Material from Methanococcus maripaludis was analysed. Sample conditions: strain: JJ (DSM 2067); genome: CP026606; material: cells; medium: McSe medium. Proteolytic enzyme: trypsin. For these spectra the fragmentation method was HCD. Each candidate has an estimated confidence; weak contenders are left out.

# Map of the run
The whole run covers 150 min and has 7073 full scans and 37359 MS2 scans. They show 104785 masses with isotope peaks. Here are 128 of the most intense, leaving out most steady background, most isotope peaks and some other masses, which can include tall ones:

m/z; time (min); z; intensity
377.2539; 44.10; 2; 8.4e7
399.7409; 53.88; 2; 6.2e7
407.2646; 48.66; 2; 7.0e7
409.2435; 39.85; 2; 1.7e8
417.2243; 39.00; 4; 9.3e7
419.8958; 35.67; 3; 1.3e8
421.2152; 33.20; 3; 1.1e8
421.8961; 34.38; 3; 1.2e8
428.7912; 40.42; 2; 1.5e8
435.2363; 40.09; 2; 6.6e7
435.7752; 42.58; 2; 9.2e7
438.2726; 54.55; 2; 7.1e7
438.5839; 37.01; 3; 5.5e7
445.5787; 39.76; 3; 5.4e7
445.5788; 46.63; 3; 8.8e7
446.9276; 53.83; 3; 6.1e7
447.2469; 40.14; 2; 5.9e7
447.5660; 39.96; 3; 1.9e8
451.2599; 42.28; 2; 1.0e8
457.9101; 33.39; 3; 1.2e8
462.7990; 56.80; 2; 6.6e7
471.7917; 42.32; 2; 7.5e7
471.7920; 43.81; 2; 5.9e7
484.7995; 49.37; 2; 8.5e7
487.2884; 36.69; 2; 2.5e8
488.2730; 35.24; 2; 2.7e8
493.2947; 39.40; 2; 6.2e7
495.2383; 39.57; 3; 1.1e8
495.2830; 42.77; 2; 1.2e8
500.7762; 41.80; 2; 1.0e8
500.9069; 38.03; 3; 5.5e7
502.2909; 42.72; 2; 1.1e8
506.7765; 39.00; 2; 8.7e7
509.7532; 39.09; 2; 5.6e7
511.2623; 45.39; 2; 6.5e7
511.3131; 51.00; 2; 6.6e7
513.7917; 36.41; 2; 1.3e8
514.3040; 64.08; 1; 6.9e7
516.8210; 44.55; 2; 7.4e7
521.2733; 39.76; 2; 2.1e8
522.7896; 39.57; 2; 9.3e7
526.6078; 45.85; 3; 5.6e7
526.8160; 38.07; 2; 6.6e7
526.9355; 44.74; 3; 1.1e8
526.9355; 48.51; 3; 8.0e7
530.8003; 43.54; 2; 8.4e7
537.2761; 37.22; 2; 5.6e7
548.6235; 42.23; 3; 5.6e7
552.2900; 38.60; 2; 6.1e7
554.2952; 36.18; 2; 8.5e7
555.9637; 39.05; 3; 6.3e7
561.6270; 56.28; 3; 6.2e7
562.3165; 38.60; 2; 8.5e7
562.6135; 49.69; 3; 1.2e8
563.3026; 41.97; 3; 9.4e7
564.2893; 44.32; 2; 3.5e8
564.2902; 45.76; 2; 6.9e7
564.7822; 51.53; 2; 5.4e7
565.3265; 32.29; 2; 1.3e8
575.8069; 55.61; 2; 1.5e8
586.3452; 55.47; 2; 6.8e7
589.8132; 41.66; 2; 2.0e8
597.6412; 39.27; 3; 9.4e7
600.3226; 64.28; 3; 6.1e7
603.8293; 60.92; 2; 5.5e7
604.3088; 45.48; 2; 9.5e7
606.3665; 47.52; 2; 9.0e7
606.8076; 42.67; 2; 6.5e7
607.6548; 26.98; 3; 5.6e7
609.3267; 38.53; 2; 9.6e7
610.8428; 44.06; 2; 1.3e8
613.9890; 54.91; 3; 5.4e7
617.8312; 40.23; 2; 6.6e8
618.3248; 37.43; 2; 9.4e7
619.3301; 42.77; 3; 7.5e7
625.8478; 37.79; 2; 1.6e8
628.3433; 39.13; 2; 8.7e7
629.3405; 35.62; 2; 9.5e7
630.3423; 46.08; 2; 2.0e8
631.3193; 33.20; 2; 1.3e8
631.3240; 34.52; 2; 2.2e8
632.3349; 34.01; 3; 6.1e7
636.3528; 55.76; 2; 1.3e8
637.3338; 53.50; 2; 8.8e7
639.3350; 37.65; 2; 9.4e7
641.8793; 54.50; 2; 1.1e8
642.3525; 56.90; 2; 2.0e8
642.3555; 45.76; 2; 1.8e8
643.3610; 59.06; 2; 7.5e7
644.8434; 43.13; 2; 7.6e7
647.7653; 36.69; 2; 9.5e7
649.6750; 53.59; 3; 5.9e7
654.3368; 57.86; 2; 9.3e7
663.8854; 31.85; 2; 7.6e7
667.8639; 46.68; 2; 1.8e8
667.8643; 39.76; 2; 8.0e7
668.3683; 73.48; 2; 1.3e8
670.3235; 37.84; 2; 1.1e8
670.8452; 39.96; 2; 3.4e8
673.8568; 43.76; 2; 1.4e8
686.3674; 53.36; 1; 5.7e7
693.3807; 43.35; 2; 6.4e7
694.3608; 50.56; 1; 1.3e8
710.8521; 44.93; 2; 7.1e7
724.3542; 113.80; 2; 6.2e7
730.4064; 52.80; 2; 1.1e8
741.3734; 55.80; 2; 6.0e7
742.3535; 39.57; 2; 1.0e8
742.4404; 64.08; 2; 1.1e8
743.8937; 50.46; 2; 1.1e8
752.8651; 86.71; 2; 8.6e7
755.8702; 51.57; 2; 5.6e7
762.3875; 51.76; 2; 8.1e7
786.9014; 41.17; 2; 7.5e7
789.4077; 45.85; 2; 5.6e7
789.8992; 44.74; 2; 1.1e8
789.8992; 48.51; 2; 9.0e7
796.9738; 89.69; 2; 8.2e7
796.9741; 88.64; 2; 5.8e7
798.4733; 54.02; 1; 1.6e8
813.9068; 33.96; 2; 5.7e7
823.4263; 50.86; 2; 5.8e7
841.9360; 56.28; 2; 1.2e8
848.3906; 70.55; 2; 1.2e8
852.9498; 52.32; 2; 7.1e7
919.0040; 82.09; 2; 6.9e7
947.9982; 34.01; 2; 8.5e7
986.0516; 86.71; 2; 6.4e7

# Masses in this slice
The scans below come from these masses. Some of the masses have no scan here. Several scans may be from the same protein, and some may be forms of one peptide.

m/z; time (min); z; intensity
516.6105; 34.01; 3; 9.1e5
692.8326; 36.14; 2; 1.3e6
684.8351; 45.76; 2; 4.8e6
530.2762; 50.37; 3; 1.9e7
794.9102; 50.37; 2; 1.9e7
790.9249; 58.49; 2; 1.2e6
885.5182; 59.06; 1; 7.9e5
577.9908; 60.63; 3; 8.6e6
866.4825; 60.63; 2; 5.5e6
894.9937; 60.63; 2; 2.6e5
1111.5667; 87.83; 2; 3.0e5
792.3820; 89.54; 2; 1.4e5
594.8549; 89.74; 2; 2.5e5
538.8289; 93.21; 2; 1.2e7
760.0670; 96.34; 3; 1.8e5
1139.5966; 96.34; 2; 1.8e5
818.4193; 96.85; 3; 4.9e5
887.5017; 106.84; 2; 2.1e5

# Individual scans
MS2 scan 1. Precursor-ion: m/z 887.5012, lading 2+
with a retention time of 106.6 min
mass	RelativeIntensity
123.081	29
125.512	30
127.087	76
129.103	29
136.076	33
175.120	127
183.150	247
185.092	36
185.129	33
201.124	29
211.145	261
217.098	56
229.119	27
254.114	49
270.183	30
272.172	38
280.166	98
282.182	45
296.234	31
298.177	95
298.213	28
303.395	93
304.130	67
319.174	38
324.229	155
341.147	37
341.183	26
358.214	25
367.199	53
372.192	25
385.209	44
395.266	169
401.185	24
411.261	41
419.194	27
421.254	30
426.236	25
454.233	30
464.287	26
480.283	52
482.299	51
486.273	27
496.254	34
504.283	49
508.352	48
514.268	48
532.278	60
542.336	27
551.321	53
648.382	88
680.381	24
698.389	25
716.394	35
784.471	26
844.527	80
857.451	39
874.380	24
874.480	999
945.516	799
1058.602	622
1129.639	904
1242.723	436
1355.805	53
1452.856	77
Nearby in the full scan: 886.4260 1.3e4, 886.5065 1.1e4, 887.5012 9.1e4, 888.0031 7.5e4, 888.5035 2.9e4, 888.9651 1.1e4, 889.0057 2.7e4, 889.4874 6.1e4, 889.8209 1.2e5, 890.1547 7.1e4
Potential peptides:
1. FSSPIIALAPENIVFR 99%
Peaks accounted for: y1 = 175.120, internal PI-CO = 183.150, internal SP = 185.092, internal IA = 185.129, internal PI = 211.145, b2-H2O = 217.098, internal SPI-H2O = 280.166, internal LAP = 282.182, internal SPI = 298.177, internal IIA = 298.213, b3-H2O = 304.130, internal PII = 324.229, internal PEN = 341.147, internal SSPI = 385.209, internal PIIA = 395.266, b4-H2O = 401.185, internal SPII = 411.261, b4 = 419.194, y3 = 421.254, internal PENI = 454.233, a5 = 504.283, internal PIIAL = 508.352, b5-H2O = 514.268, b5 = 532.278, y5 = 648.382, b7-H2O = 698.389, b7 = 716.394, y7-NH3 = 857.451, y7 = 874.480, y8 = 945.516, y9 = 1058.602, y10 = 1129.639, y11 = 1242.723, y12 = 1355.805, y13 = 1452.856

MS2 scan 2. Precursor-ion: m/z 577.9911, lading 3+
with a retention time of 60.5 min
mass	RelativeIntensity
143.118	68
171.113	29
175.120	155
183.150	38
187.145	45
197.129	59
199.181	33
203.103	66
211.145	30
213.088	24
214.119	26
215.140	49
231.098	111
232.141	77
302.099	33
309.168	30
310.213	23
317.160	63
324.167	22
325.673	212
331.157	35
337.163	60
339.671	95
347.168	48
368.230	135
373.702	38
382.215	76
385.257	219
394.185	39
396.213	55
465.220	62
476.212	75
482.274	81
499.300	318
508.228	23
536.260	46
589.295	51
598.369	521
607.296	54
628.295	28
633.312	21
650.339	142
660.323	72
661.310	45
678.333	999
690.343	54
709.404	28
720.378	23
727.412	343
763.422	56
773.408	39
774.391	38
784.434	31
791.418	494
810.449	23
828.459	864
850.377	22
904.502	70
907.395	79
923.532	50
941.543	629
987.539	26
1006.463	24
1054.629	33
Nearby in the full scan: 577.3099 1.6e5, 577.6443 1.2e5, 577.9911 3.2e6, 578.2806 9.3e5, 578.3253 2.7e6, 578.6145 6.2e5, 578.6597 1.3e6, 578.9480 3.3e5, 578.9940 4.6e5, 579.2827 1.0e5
Potential peptides:
1. AAGHGANVIITEVNPIR 99%
Peaks accounted for: y1 = 175.120, internal PI-CO = 183.150, internal IT-CO = 187.145, internal IT-H2O = 197.129, internal TE-CO = 203.103, internal PI = 211.145, internal TE-H2O = 213.088, internal NV = 214.119, internal IT = 215.140, internal TE = 231.098, a4 = 309.168, b8-NH3++ = 331.157, b4 = 337.163, b8++ = 339.671, y3-NH3 = 368.230, y3 = 385.257, b5 = 394.185, b9++ = 396.213, b6 = 465.220, y4-NH3 = 482.274, y4 = 499.300, y5 = 598.369, a8 = 650.339, b8-H2O = 660.323, b8-NH3 = 661.310, b8 = 678.333, y6-H2O = 709.404, y6 = 727.412, a9 = 763.422, b9-H2O = 773.408, b9-NH3 = 774.391, b9 = 791.418, y7-H2O = 810.449, y7 = 828.459, b10 = 904.502, y8-H2O = 923.532, y8 = 941.543, b11-H2O = 987.539, y9 = 1054.629
Further peaks fit a co-eluting peptide: AVDDAVGVVGC(+57.02)TIEDGR (3+), giving b2 = 171.113, y2 = 232.141, y3 = 347.168, y4 = 476.212, y5 = 589.295, b7 = 628.295, y6 = 690.343, y7 = 850.377, y8 = 907.395, y9 = 1006.463

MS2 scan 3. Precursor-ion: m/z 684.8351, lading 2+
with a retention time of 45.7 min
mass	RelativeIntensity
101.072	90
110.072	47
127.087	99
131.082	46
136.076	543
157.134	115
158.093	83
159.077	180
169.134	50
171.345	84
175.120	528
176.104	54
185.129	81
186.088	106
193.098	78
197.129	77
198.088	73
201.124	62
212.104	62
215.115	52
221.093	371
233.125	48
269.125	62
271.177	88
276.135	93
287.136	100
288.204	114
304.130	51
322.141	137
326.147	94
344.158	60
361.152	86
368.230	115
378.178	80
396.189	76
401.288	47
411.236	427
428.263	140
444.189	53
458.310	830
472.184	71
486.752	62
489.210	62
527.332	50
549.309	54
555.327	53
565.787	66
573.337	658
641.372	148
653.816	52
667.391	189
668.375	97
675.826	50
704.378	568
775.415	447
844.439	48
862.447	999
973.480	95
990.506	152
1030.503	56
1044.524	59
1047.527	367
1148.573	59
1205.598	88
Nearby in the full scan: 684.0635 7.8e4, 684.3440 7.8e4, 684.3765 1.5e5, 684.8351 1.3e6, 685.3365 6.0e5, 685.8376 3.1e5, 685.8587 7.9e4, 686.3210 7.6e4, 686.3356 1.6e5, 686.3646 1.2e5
Potential peptides:
1. YGTGQSAMDGIIR 99%
Peaks accounted for: immonium Q = 101.072, internal GT-CO = 131.082, immonium Y = 136.076, y1-NH3 = 158.093, internal GT = 159.077, y1 = 175.120, internal GQ = 186.088, a2 = 193.098, b2 = 221.093, internal TGQ-H2O = 269.125, y2-NH3 = 271.177, internal TGQ = 287.136, y2 = 288.204, b3-H2O = 304.130, b3 = 322.141, internal GTGQ = 344.158, b4-H2O = 361.152, y3 = 401.288, y4 = 458.310, y9-H2O++ = 486.752, b5-H2O = 489.210, y5-H2O = 555.327, y11-H2O++ = 565.787, y5 = 573.337, precursor-H2O++ = 675.826, y6 = 704.378, y7 = 775.415, y8-H2O = 844.439, y8 = 862.447, y9-NH3 = 973.480, y9 = 990.506, y10-NH3 = 1030.503, y10 = 1047.527, y11 = 1148.573, y12 = 1205.598

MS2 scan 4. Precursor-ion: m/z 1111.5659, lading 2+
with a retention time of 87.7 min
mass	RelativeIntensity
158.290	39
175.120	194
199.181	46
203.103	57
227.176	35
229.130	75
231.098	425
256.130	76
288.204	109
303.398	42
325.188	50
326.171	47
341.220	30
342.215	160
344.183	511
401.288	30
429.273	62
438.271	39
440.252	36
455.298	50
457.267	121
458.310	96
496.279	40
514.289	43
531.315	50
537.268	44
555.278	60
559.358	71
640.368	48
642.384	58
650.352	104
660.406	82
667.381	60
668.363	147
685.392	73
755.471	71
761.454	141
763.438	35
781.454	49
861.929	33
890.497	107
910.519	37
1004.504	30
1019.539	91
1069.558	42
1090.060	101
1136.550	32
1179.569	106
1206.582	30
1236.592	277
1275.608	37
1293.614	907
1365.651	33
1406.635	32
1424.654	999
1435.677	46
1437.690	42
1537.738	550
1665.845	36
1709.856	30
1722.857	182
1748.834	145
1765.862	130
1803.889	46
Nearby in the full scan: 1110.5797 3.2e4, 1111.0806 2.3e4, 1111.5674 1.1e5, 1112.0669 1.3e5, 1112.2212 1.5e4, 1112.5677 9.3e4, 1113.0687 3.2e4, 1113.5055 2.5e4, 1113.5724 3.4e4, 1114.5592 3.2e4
Potential peptides:
1. TELIGK(+43.01)IMGGC(+57.02)EETTTGIIR 90%
Peaks accounted for: y1 = 175.120, internal LI-CO = 199.181, a2 = 203.103, internal LI = 227.176, internal GK(+43.01) = 229.130, b2 = 231.098, y2 = 288.204, b3-H2O = 326.171, internal IGK(+43.01) = 342.215, b3 = 344.183, y3 = 401.288, a4 = 429.273, internal LIGK(+43.01) = 455.298, b4 = 457.267, y4 = 458.310, b5-H2O = 496.279, b5 = 514.289, y5 = 559.358, y6 = 660.406, b6-H2O = 667.381, b6-NH3 = 668.363, b6 = 685.392, y7 = 761.454, b7-NH3 = 781.454, y8 = 890.497, y9 = 1019.539, y10 = 1179.569, y11 = 1236.592, y12-H2O = 1275.608, y12 = 1293.614, y13-H2O = 1406.635, y13 = 1424.654, y14 = 1537.738, y16-NH3 = 1748.834, y16 = 1765.862

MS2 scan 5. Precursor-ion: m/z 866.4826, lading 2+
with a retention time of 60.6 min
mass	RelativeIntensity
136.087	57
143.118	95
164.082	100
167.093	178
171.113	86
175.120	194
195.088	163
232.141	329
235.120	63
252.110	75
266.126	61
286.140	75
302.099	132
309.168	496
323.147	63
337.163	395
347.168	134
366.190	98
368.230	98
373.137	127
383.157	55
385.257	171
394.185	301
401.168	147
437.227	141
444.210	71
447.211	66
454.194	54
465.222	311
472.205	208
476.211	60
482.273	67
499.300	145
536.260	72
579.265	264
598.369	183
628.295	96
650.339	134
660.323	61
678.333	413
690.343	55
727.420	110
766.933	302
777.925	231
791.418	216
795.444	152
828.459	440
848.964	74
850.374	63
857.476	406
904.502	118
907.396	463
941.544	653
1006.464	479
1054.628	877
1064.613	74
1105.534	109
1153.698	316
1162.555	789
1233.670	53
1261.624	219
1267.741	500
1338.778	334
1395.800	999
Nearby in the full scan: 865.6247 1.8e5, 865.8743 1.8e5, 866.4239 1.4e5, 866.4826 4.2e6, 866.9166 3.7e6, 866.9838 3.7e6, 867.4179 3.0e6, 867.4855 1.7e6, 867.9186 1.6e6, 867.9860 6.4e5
Same neutral mass as scan 2, in a different charge state and at about the same time. The peaks in common include that scan's b10, y1, y3, y4, y5, y7, y8 and y9.
Potential peptides:
1. AAGHGANVIITEVNPIR 99%
Peaks accounted for: internal GH-CO = 167.093, y1 = 175.120, internal GH = 195.088, internal GHG = 252.110, internal AGH = 266.126, a4 = 309.168, internal AGHG = 323.147, b4 = 337.163, a5 = 366.190, y3-NH3 = 368.230, y3 = 385.257, b5 = 394.185, a6 = 437.227, internal TEVN = 444.210, b6-H2O = 447.211, b6 = 465.222, y4-NH3 = 482.273, y4 = 499.300, b7 = 579.265, y5 = 598.369, a8 = 650.339, b8-H2O = 660.323, b8 = 678.333, y14++ = 766.933, b9 = 791.418, y15++ = 795.444, y7 = 828.459, precursor-H2O++ = 857.476, b10 = 904.502, y8 = 941.544, y9 = 1054.628, y10 = 1153.698, b13 = 1233.670, y11 = 1267.741, y12 = 1338.778, y13 = 1395.800
Further peaks fit a co-eluting peptide: AVDDAVGVVGC(+57.02)TIEDGR (2+), giving b2 = 171.113, y2 = 232.141, b3 = 286.140, y3 = 347.168, b4 = 401.168, b5 = 472.205, y4 = 476.211, b7 = 628.295, y6 = 690.343, y7 = 850.374, y8 = 907.396, y9 = 1006.464, y10 = 1105.534, y11 = 1162.555, y12 = 1261.624

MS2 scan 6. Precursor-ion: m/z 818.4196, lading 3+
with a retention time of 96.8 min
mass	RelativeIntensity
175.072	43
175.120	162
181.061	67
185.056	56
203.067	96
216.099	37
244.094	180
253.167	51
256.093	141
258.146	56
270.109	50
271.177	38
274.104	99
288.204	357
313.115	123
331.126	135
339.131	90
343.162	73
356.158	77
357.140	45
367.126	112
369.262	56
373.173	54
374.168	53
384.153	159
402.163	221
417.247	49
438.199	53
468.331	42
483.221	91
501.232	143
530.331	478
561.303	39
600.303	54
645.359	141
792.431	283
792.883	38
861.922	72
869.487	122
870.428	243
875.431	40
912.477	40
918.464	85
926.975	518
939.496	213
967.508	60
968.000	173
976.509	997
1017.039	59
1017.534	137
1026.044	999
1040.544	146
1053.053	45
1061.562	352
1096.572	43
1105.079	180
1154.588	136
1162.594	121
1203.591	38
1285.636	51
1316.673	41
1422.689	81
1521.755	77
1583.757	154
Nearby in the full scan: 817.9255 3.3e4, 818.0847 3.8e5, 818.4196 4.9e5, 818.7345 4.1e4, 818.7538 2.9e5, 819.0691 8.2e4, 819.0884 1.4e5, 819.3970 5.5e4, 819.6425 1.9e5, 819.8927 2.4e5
Potential peptides:
1. GADSAVVIRPSNMNTFFDIELR at M+1 99%
Peaks accounted for: internal DS-CO = 175.072, y1 = 175.120, internal DS-H2O = 185.056, internal DS = 203.067, a3 = 216.099, b3 = 244.094, internal ADS-H2O = 256.093, internal SAV = 258.146, y2-NH3 = 271.177, internal ADS = 274.104, y2 = 288.204, b4-H2O = 313.115, b4 = 331.126, internal VIR = 369.262, internal DSAV = 373.173, a5 = 374.168, b5-H2O = 384.153, b5 = 402.163, y3 = 417.247, internal VVIR = 468.331, b6-H2O = 483.221, b6 = 501.232, y4 = 530.331, b7 = 600.303, y5 = 645.359, y6 = 792.431, y14-NH3++ = 861.922, b9 = 869.487, y14++ = 870.428, y15-NH3++ = 918.464, y15++ = 926.975, y7 = 939.496, y16-H2O++ = 967.508, y16-NH3++ = 968.000, y16++ = 976.509, y17-H2O++ = 1017.039, y17-NH3++ = 1017.534, y17++ = 1026.044, y8 = 1040.544, y18-NH3++ = 1053.053, y18++ = 1061.562, y19-NH3++ = 1096.572, y19++ = 1105.079, y9 = 1154.588, y20++ = 1162.594, y10 = 1285.636, y13 = 1583.757

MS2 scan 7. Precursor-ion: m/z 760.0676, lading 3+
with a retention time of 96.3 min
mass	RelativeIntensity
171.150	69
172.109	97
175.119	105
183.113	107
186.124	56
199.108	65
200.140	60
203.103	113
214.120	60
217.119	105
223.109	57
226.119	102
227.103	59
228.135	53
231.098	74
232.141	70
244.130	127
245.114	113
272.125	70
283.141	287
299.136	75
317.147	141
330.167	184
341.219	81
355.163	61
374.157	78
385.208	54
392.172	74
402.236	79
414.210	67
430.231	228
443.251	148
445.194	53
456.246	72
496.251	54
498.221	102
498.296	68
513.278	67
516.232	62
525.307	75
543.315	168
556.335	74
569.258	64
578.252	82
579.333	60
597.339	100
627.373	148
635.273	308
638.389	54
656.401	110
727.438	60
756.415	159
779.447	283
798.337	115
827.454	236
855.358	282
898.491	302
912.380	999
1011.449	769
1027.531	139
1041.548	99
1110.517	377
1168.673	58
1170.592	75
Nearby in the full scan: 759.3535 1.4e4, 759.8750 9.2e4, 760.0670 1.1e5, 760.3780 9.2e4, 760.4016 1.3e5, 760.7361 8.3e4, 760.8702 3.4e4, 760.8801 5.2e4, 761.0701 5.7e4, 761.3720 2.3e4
Potential peptides: unknown

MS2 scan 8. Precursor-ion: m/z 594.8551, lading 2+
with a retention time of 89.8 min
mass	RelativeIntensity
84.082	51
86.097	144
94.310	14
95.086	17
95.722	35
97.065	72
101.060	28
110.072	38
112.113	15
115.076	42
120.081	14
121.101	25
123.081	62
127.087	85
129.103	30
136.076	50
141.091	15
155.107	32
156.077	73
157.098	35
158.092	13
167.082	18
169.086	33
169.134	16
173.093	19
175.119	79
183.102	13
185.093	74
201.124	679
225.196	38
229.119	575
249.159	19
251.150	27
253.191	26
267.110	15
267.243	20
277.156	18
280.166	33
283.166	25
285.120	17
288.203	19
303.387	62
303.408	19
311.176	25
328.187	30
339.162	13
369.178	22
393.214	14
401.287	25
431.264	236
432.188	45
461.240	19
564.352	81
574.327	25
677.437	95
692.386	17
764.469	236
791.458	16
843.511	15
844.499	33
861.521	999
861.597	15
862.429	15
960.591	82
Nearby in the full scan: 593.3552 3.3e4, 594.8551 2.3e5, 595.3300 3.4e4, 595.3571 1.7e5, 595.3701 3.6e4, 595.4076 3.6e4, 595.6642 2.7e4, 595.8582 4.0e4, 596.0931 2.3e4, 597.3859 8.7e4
Potential peptides:
1. DIVPSLYLLR 99%
Peaks accounted for: immonium L/I = 86.097, immonium Y = 136.076, internal PS-CO = 157.098, y1-NH3 = 158.092, internal PS-H2O = 167.082, y1 = 175.119, internal PS = 185.093, a2 = 201.124, b2 = 229.119, internal LY-CO = 249.159, internal LY = 277.156, y2 = 288.203, b3 = 328.187, y3 = 401.287, y7++ = 431.264, internal PSLY = 461.240, y4 = 564.352, internal PSLYL = 574.327, y5 = 677.437, y6 = 764.469, y7-H2O = 843.511, y7-NH3 = 844.499, y7 = 861.521, y8 = 960.591

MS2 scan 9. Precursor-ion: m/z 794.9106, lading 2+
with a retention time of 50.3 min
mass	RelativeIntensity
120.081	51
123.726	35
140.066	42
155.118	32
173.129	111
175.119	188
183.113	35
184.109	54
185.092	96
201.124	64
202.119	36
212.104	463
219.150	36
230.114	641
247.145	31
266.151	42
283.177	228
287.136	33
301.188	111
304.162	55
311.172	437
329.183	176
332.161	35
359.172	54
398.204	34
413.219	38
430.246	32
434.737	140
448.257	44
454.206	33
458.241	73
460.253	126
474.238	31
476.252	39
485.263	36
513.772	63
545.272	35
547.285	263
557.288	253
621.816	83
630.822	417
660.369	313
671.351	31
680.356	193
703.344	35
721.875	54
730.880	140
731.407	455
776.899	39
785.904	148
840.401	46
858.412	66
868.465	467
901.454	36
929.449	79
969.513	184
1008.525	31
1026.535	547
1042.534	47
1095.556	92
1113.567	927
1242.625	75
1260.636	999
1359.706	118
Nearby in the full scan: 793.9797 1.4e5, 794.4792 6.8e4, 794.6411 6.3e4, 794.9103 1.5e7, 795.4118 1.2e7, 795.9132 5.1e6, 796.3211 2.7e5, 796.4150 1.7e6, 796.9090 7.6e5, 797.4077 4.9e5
Potential peptides:
1. GATVFSGTHALSGVER 99%
Peaks accounted for: immonium F = 120.081, internal TV-CO = 173.129, y1 = 175.119, internal TV-H2O = 183.113, internal TV = 201.124, a3 = 202.119, b3-H2O = 212.104, internal VF-CO = 219.150, b3 = 230.114, internal VF = 247.145, y2-NH3 = 287.136, a4 = 301.188, y2 = 304.162, b4-H2O = 311.172, b4 = 329.183, y8++ = 434.737, a5 = 448.257, b5-H2O = 458.241, y4 = 460.253, b5 = 476.252, y9++ = 485.263, y10++ = 513.772, b6-H2O = 545.272, y5 = 547.285, y11++ = 557.288, y12-H2O++ = 621.816, y12++ = 630.822, y6 = 660.369, y13-H2O++ = 671.351, y13++ = 680.356, b8-H2O = 703.344, y14-H2O++ = 721.875, y14++ = 730.880, y7 = 731.407, precursor-H2O++ = 785.904, b9-H2O = 840.401, b9 = 858.412, y8 = 868.465, a10 = 901.454, b10 = 929.449, y9 = 969.513, y10-H2O = 1008.525, y10 = 1026.535, b11 = 1042.534, y11-H2O = 1095.556, y11 = 1113.567, y12-H2O = 1242.625, y12 = 1260.636, y13 = 1359.706

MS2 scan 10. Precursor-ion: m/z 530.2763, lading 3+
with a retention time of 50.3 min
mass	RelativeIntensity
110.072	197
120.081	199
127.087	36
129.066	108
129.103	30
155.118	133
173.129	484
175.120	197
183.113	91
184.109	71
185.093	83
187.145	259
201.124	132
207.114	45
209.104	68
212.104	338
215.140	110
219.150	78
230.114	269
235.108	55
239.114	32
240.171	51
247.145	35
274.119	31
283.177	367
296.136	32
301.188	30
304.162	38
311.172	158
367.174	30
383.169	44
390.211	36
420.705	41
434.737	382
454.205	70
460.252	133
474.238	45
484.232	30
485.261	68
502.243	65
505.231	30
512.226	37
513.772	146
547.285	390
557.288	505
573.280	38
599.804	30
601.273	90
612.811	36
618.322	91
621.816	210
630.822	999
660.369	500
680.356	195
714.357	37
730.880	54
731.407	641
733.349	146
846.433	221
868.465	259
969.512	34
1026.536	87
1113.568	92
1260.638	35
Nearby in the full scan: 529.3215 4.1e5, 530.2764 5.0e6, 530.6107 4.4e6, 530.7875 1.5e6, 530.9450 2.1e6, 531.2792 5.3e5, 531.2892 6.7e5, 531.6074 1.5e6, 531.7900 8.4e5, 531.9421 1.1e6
The same neutral mass as scan 9, in a different charge state and at about the same time. Recurring here: that scan's y10, y10++, y11, y11++, y12, y12++, y13++ and y14++.
Potential peptides:
1. GATVFSGTHALSGVER 99%
Peaks accounted for: immonium H = 110.072, immonium F = 120.081, b2 = 129.066, internal TV-CO = 173.129, y1 = 175.120, internal TV-H2O = 183.113, internal TV = 201.124, internal FS-CO = 207.114, internal HA = 209.104, b3-H2O = 212.104, internal VF-CO = 219.150, b3 = 230.114, internal FS = 235.108, internal TH = 239.114, internal VF = 247.145, internal GTH = 296.136, y2 = 304.162, b4-H2O = 311.172, internal GTHA = 367.174, internal SGTH = 383.169, b9-H2O++ = 420.705, y8++ = 434.737, y4 = 460.252, y9++ = 485.261, y10++ = 513.772, y5 = 547.285, y11++ = 557.288, y12-H2O++ = 621.816, y12++ = 630.822, y6 = 660.369, y13++ = 680.356, y14++ = 730.880, y7 = 731.407, y8 = 868.465, y9 = 969.512, y10 = 1026.536, y11 = 1113.568, y12 = 1260.638

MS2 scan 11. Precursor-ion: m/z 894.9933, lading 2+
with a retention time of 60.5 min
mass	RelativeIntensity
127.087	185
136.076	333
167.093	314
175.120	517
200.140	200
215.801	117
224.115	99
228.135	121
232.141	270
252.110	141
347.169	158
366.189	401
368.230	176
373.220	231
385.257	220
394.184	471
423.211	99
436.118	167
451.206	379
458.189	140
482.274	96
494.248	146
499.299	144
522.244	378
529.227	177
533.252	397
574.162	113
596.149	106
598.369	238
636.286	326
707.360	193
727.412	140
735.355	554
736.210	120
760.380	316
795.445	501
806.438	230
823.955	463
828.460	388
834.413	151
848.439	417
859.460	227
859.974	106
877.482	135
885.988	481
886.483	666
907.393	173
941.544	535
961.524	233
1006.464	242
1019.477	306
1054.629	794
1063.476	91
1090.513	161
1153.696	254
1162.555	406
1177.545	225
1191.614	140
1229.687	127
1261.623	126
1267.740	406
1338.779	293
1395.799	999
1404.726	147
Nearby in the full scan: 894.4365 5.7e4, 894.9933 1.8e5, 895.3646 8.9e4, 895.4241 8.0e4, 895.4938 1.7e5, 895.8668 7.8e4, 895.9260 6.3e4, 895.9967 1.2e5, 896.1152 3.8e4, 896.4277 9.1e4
Potential peptides: not identified

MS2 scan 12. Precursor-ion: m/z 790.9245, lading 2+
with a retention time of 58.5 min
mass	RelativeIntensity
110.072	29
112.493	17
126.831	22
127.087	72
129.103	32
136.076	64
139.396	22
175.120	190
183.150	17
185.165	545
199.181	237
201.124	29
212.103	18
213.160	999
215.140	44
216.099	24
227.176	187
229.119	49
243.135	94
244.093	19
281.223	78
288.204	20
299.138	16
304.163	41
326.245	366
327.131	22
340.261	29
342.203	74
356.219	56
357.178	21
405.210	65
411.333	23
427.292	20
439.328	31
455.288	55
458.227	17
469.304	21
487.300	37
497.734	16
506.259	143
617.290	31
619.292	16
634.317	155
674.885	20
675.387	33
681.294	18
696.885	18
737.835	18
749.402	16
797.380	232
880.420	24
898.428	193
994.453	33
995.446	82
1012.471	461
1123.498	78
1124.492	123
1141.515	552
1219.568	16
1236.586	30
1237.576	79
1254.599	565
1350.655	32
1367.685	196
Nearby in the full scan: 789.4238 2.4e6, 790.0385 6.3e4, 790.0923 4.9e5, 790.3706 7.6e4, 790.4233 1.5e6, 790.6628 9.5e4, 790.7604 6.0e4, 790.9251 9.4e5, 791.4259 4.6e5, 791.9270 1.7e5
Potential peptides:
1. VLILENTYQTTER at M+1 99%
Peaks accounted for: immonium Y = 136.076, y1 = 175.120, a2 = 185.165, internal LI-CO = 199.181, b2 = 213.160, internal LE-CO = 215.140, internal NT = 216.099, internal LI = 227.176, internal LE = 243.135, internal EN = 244.093, y2 = 304.163, b3 = 326.245, internal LIL = 340.261, internal ILE = 356.219, internal LEN = 357.178, y3 = 405.210, a4 = 411.333, b4 = 439.328, internal LENT = 458.227, internal LILE = 469.304, y8-H2O++ = 497.734, y4 = 506.259, y5-NH3 = 617.290, y10-NH3++ = 619.292, y5 = 634.317, y6 = 797.380, y7-H2O = 880.420, y7 = 898.428, y8-H2O = 994.453, y8-NH3 = 995.446, y8 = 1012.471, y9-H2O = 1123.498, y9-NH3 = 1124.492, y9 = 1141.515, y10-H2O = 1236.586, y10-NH3 = 1237.576, y10 = 1254.599, y11-NH3 = 1350.655, y11 = 1367.685

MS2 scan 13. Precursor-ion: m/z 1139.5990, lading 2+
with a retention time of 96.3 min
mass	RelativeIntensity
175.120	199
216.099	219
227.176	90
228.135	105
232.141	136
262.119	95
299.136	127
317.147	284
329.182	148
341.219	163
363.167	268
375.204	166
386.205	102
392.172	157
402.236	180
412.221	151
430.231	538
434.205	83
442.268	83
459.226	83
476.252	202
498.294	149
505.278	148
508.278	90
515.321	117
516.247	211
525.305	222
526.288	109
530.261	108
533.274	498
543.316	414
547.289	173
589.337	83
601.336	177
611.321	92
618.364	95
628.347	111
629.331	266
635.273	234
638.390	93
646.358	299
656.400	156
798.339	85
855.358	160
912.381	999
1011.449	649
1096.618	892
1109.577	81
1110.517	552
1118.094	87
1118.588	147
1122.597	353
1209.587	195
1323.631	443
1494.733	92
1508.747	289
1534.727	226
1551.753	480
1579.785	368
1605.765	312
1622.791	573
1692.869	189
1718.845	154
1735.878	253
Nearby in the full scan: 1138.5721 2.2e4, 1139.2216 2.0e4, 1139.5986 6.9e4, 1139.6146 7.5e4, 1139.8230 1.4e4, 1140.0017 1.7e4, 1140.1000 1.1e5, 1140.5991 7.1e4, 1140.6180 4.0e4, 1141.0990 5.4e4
Potential peptides:
1. TTNLLIAGK(+43.01)NVVVGGYGWC(+57.02)GR 90%
Peaks accounted for: y1 = 175.120, internal TN = 216.099, internal LL = 227.176, internal NL = 228.135, y2 = 232.141, b3-H2O = 299.136, b3 = 317.147, internal TNL = 329.182, internal NLL = 341.219, y3 = 392.172, a4 = 402.236, b4-H2O = 412.221, b4 = 430.231, internal TNLL = 442.268, a5 = 515.321, b5-H2O = 525.305, b5-NH3 = 526.288, b5 = 543.316, y5 = 635.273, b6-H2O = 638.390, b6 = 656.400, y6 = 798.339, y7 = 855.358, y8 = 912.381, y9 = 1011.449, y10 = 1110.517, y11 = 1209.587, y12 = 1323.631, y13 = 1494.733, y14-NH3 = 1534.727, y14 = 1551.753, y15-NH3 = 1605.765, y15 = 1622.791, y16-NH3 = 1718.845, y16 = 1735.878

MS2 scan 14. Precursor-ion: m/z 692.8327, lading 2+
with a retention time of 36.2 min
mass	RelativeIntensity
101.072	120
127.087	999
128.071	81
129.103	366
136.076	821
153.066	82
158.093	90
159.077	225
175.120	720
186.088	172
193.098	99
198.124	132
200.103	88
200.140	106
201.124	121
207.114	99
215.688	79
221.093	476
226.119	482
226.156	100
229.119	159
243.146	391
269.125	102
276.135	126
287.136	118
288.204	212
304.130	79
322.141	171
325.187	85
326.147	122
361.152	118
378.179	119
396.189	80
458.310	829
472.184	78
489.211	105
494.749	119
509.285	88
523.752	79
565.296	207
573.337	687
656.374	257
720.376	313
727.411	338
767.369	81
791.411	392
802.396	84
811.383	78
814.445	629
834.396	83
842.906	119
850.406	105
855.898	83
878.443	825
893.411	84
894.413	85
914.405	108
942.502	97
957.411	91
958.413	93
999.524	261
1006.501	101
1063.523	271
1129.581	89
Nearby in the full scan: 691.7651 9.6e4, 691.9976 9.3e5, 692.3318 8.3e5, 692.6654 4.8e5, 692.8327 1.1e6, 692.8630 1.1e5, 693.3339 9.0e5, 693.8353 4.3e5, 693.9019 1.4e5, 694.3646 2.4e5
Against scan 3, this peptide measures about 16.00 Da heavier. The peaks in common include that scan's b2, b3, y1, y2, y4 and y5. Shifted by that mass: scan 3's y6 to 720.376, y7 to 791.411, y8 to 878.443, y9 to 1006.501, y10 to 1063.523.
Potential peptides:
1. YGTGQSAM(+15.99)DGIIR 99%
Peaks accounted for: immonium Q = 101.072, immonium Y = 136.076, y1-NH3 = 158.093, internal GT = 159.077, y1 = 175.120, internal GQ = 186.088, a2 = 193.098, b2 = 221.093, internal TGQ-H2O = 269.125, internal TGQ = 287.136, y2 = 288.204, b3-H2O = 304.130, b3 = 322.141, b4-H2O = 361.152, y4 = 458.310, b5-H2O = 489.211, y9-H2O++ = 494.749, y10-NH3++ = 523.752, y5 = 573.337, y6-CH4SO = 656.374, y6 = 720.376, y7-CH4SO = 727.411, y7 = 791.411, y8-CH4SO = 814.445, y8 = 878.443, y9-CH4SO = 942.502, y10-CH4SO = 999.524, y9 = 1006.501, y10 = 1063.523

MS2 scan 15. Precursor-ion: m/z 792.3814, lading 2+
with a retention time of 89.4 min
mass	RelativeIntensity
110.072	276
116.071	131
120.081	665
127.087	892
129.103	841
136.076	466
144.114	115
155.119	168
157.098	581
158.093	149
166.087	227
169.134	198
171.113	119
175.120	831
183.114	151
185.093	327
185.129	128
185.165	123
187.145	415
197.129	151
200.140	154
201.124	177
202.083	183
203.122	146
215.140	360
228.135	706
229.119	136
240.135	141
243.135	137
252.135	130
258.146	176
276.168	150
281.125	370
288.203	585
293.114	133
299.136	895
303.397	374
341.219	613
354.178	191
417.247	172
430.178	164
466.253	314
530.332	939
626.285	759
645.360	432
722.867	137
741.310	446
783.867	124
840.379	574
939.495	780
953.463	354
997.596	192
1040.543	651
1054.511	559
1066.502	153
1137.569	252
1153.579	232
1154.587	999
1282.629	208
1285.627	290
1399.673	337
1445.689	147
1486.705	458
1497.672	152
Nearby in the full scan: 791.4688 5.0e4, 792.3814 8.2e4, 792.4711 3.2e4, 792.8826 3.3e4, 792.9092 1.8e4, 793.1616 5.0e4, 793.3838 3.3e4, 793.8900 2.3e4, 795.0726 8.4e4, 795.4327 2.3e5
Potential peptides:
1. PSNMNTFFDIELR 99%
Peaks accounted for: immonium F = 120.081, a2 = 157.098, y1-NH3 = 158.093, y1 = 175.120, b2 = 185.093, internal DI-CO = 201.124, internal SN = 202.083, internal IE-CO = 215.140, internal DI = 229.119, internal IE = 243.135, b3-H2O = 281.125, y2 = 288.203, b3 = 299.136, y3 = 417.247, b4 = 430.178, y4 = 530.332, y5 = 645.360, precursor-NH3++ = 783.867, y7 = 939.495, y8 = 1040.543, y9-NH3 = 1137.569, y9 = 1154.587, y10 = 1285.627, y11 = 1399.673, y12 = 1486.705

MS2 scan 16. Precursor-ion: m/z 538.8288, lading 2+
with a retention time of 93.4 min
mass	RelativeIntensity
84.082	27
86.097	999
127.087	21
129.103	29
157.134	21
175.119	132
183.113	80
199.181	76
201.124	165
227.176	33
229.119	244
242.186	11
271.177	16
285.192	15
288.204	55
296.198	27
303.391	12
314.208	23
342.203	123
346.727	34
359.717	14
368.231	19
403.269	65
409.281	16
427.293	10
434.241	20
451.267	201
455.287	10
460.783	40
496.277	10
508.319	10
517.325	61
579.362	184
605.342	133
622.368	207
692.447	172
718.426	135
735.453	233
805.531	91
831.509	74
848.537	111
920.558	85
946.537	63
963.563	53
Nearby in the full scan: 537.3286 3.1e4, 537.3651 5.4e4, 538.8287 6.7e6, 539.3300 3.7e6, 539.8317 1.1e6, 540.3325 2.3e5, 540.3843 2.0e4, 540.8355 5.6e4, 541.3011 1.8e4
Potential peptides: unassigned

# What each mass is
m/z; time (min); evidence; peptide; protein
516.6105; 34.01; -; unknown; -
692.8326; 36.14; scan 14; YGTGQSAM(+15.99)DGIIR; ahcY
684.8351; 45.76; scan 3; YGTGQSAMDGIIR; ahcY
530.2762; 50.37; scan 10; GATVFSGTHALSGVER; Pyruvate kinase C-terminal domain-containing protein (A0A7J9S263)
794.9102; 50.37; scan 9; GATVFSGTHALSGVER; Pyruvate kinase C-terminal domain-containing protein (A0A7J9S263)
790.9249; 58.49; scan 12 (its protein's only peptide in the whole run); VLILENTYQTTER at M+1; speE (rests on one peptide)
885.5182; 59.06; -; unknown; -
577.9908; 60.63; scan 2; AAGHGANVIITEVNPIR; ahcY
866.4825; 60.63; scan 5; AAGHGANVIITEVNPIR; ahcY
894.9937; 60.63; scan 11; unknown; -
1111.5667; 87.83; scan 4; TELIGK(+43.01)IMGGC(+57.02)EETTTGIIR; ahcY
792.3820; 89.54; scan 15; PSNMNTFFDIELR; Pyruvate kinase C-terminal domain-containing protein (A0A7J9S263)
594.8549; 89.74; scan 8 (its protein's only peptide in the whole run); DIVPSLYLLR; Cobyric acid synthase (A0A8T4CNY1) (rests on one peptide)
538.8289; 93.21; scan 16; unknown; -
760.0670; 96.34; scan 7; unknown; -
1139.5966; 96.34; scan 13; TTNLLIAGK(+43.01)NVVVGGYGWC(+57.02)GR; ahcY
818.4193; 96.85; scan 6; GADSAVVIRPSNMNTFFDIELR at M+1; Pyruvate kinase C-terminal domain-containing protein (A0A7J9S263)
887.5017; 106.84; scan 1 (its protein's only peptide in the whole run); FSSPIIALAPENIVFR; pyk (rests on one peptide)

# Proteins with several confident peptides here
- Scans 2, 3, 4, 5, 13 and 14: 4 peptides of S-inosyl-L-homocysteine hydrolase (ahcY, Q6LYR8). These scans cover residues 136-155, 185-218 and 224-240 of its 415 residues.
- Scans 6, 9, 10 and 15: 3 peptides of Pyruvate kinase C-terminal domain-containing protein (HNP92_000010, A0A7J9S263). These scans cover residues 88-103 and 160-181 of its 194 residues.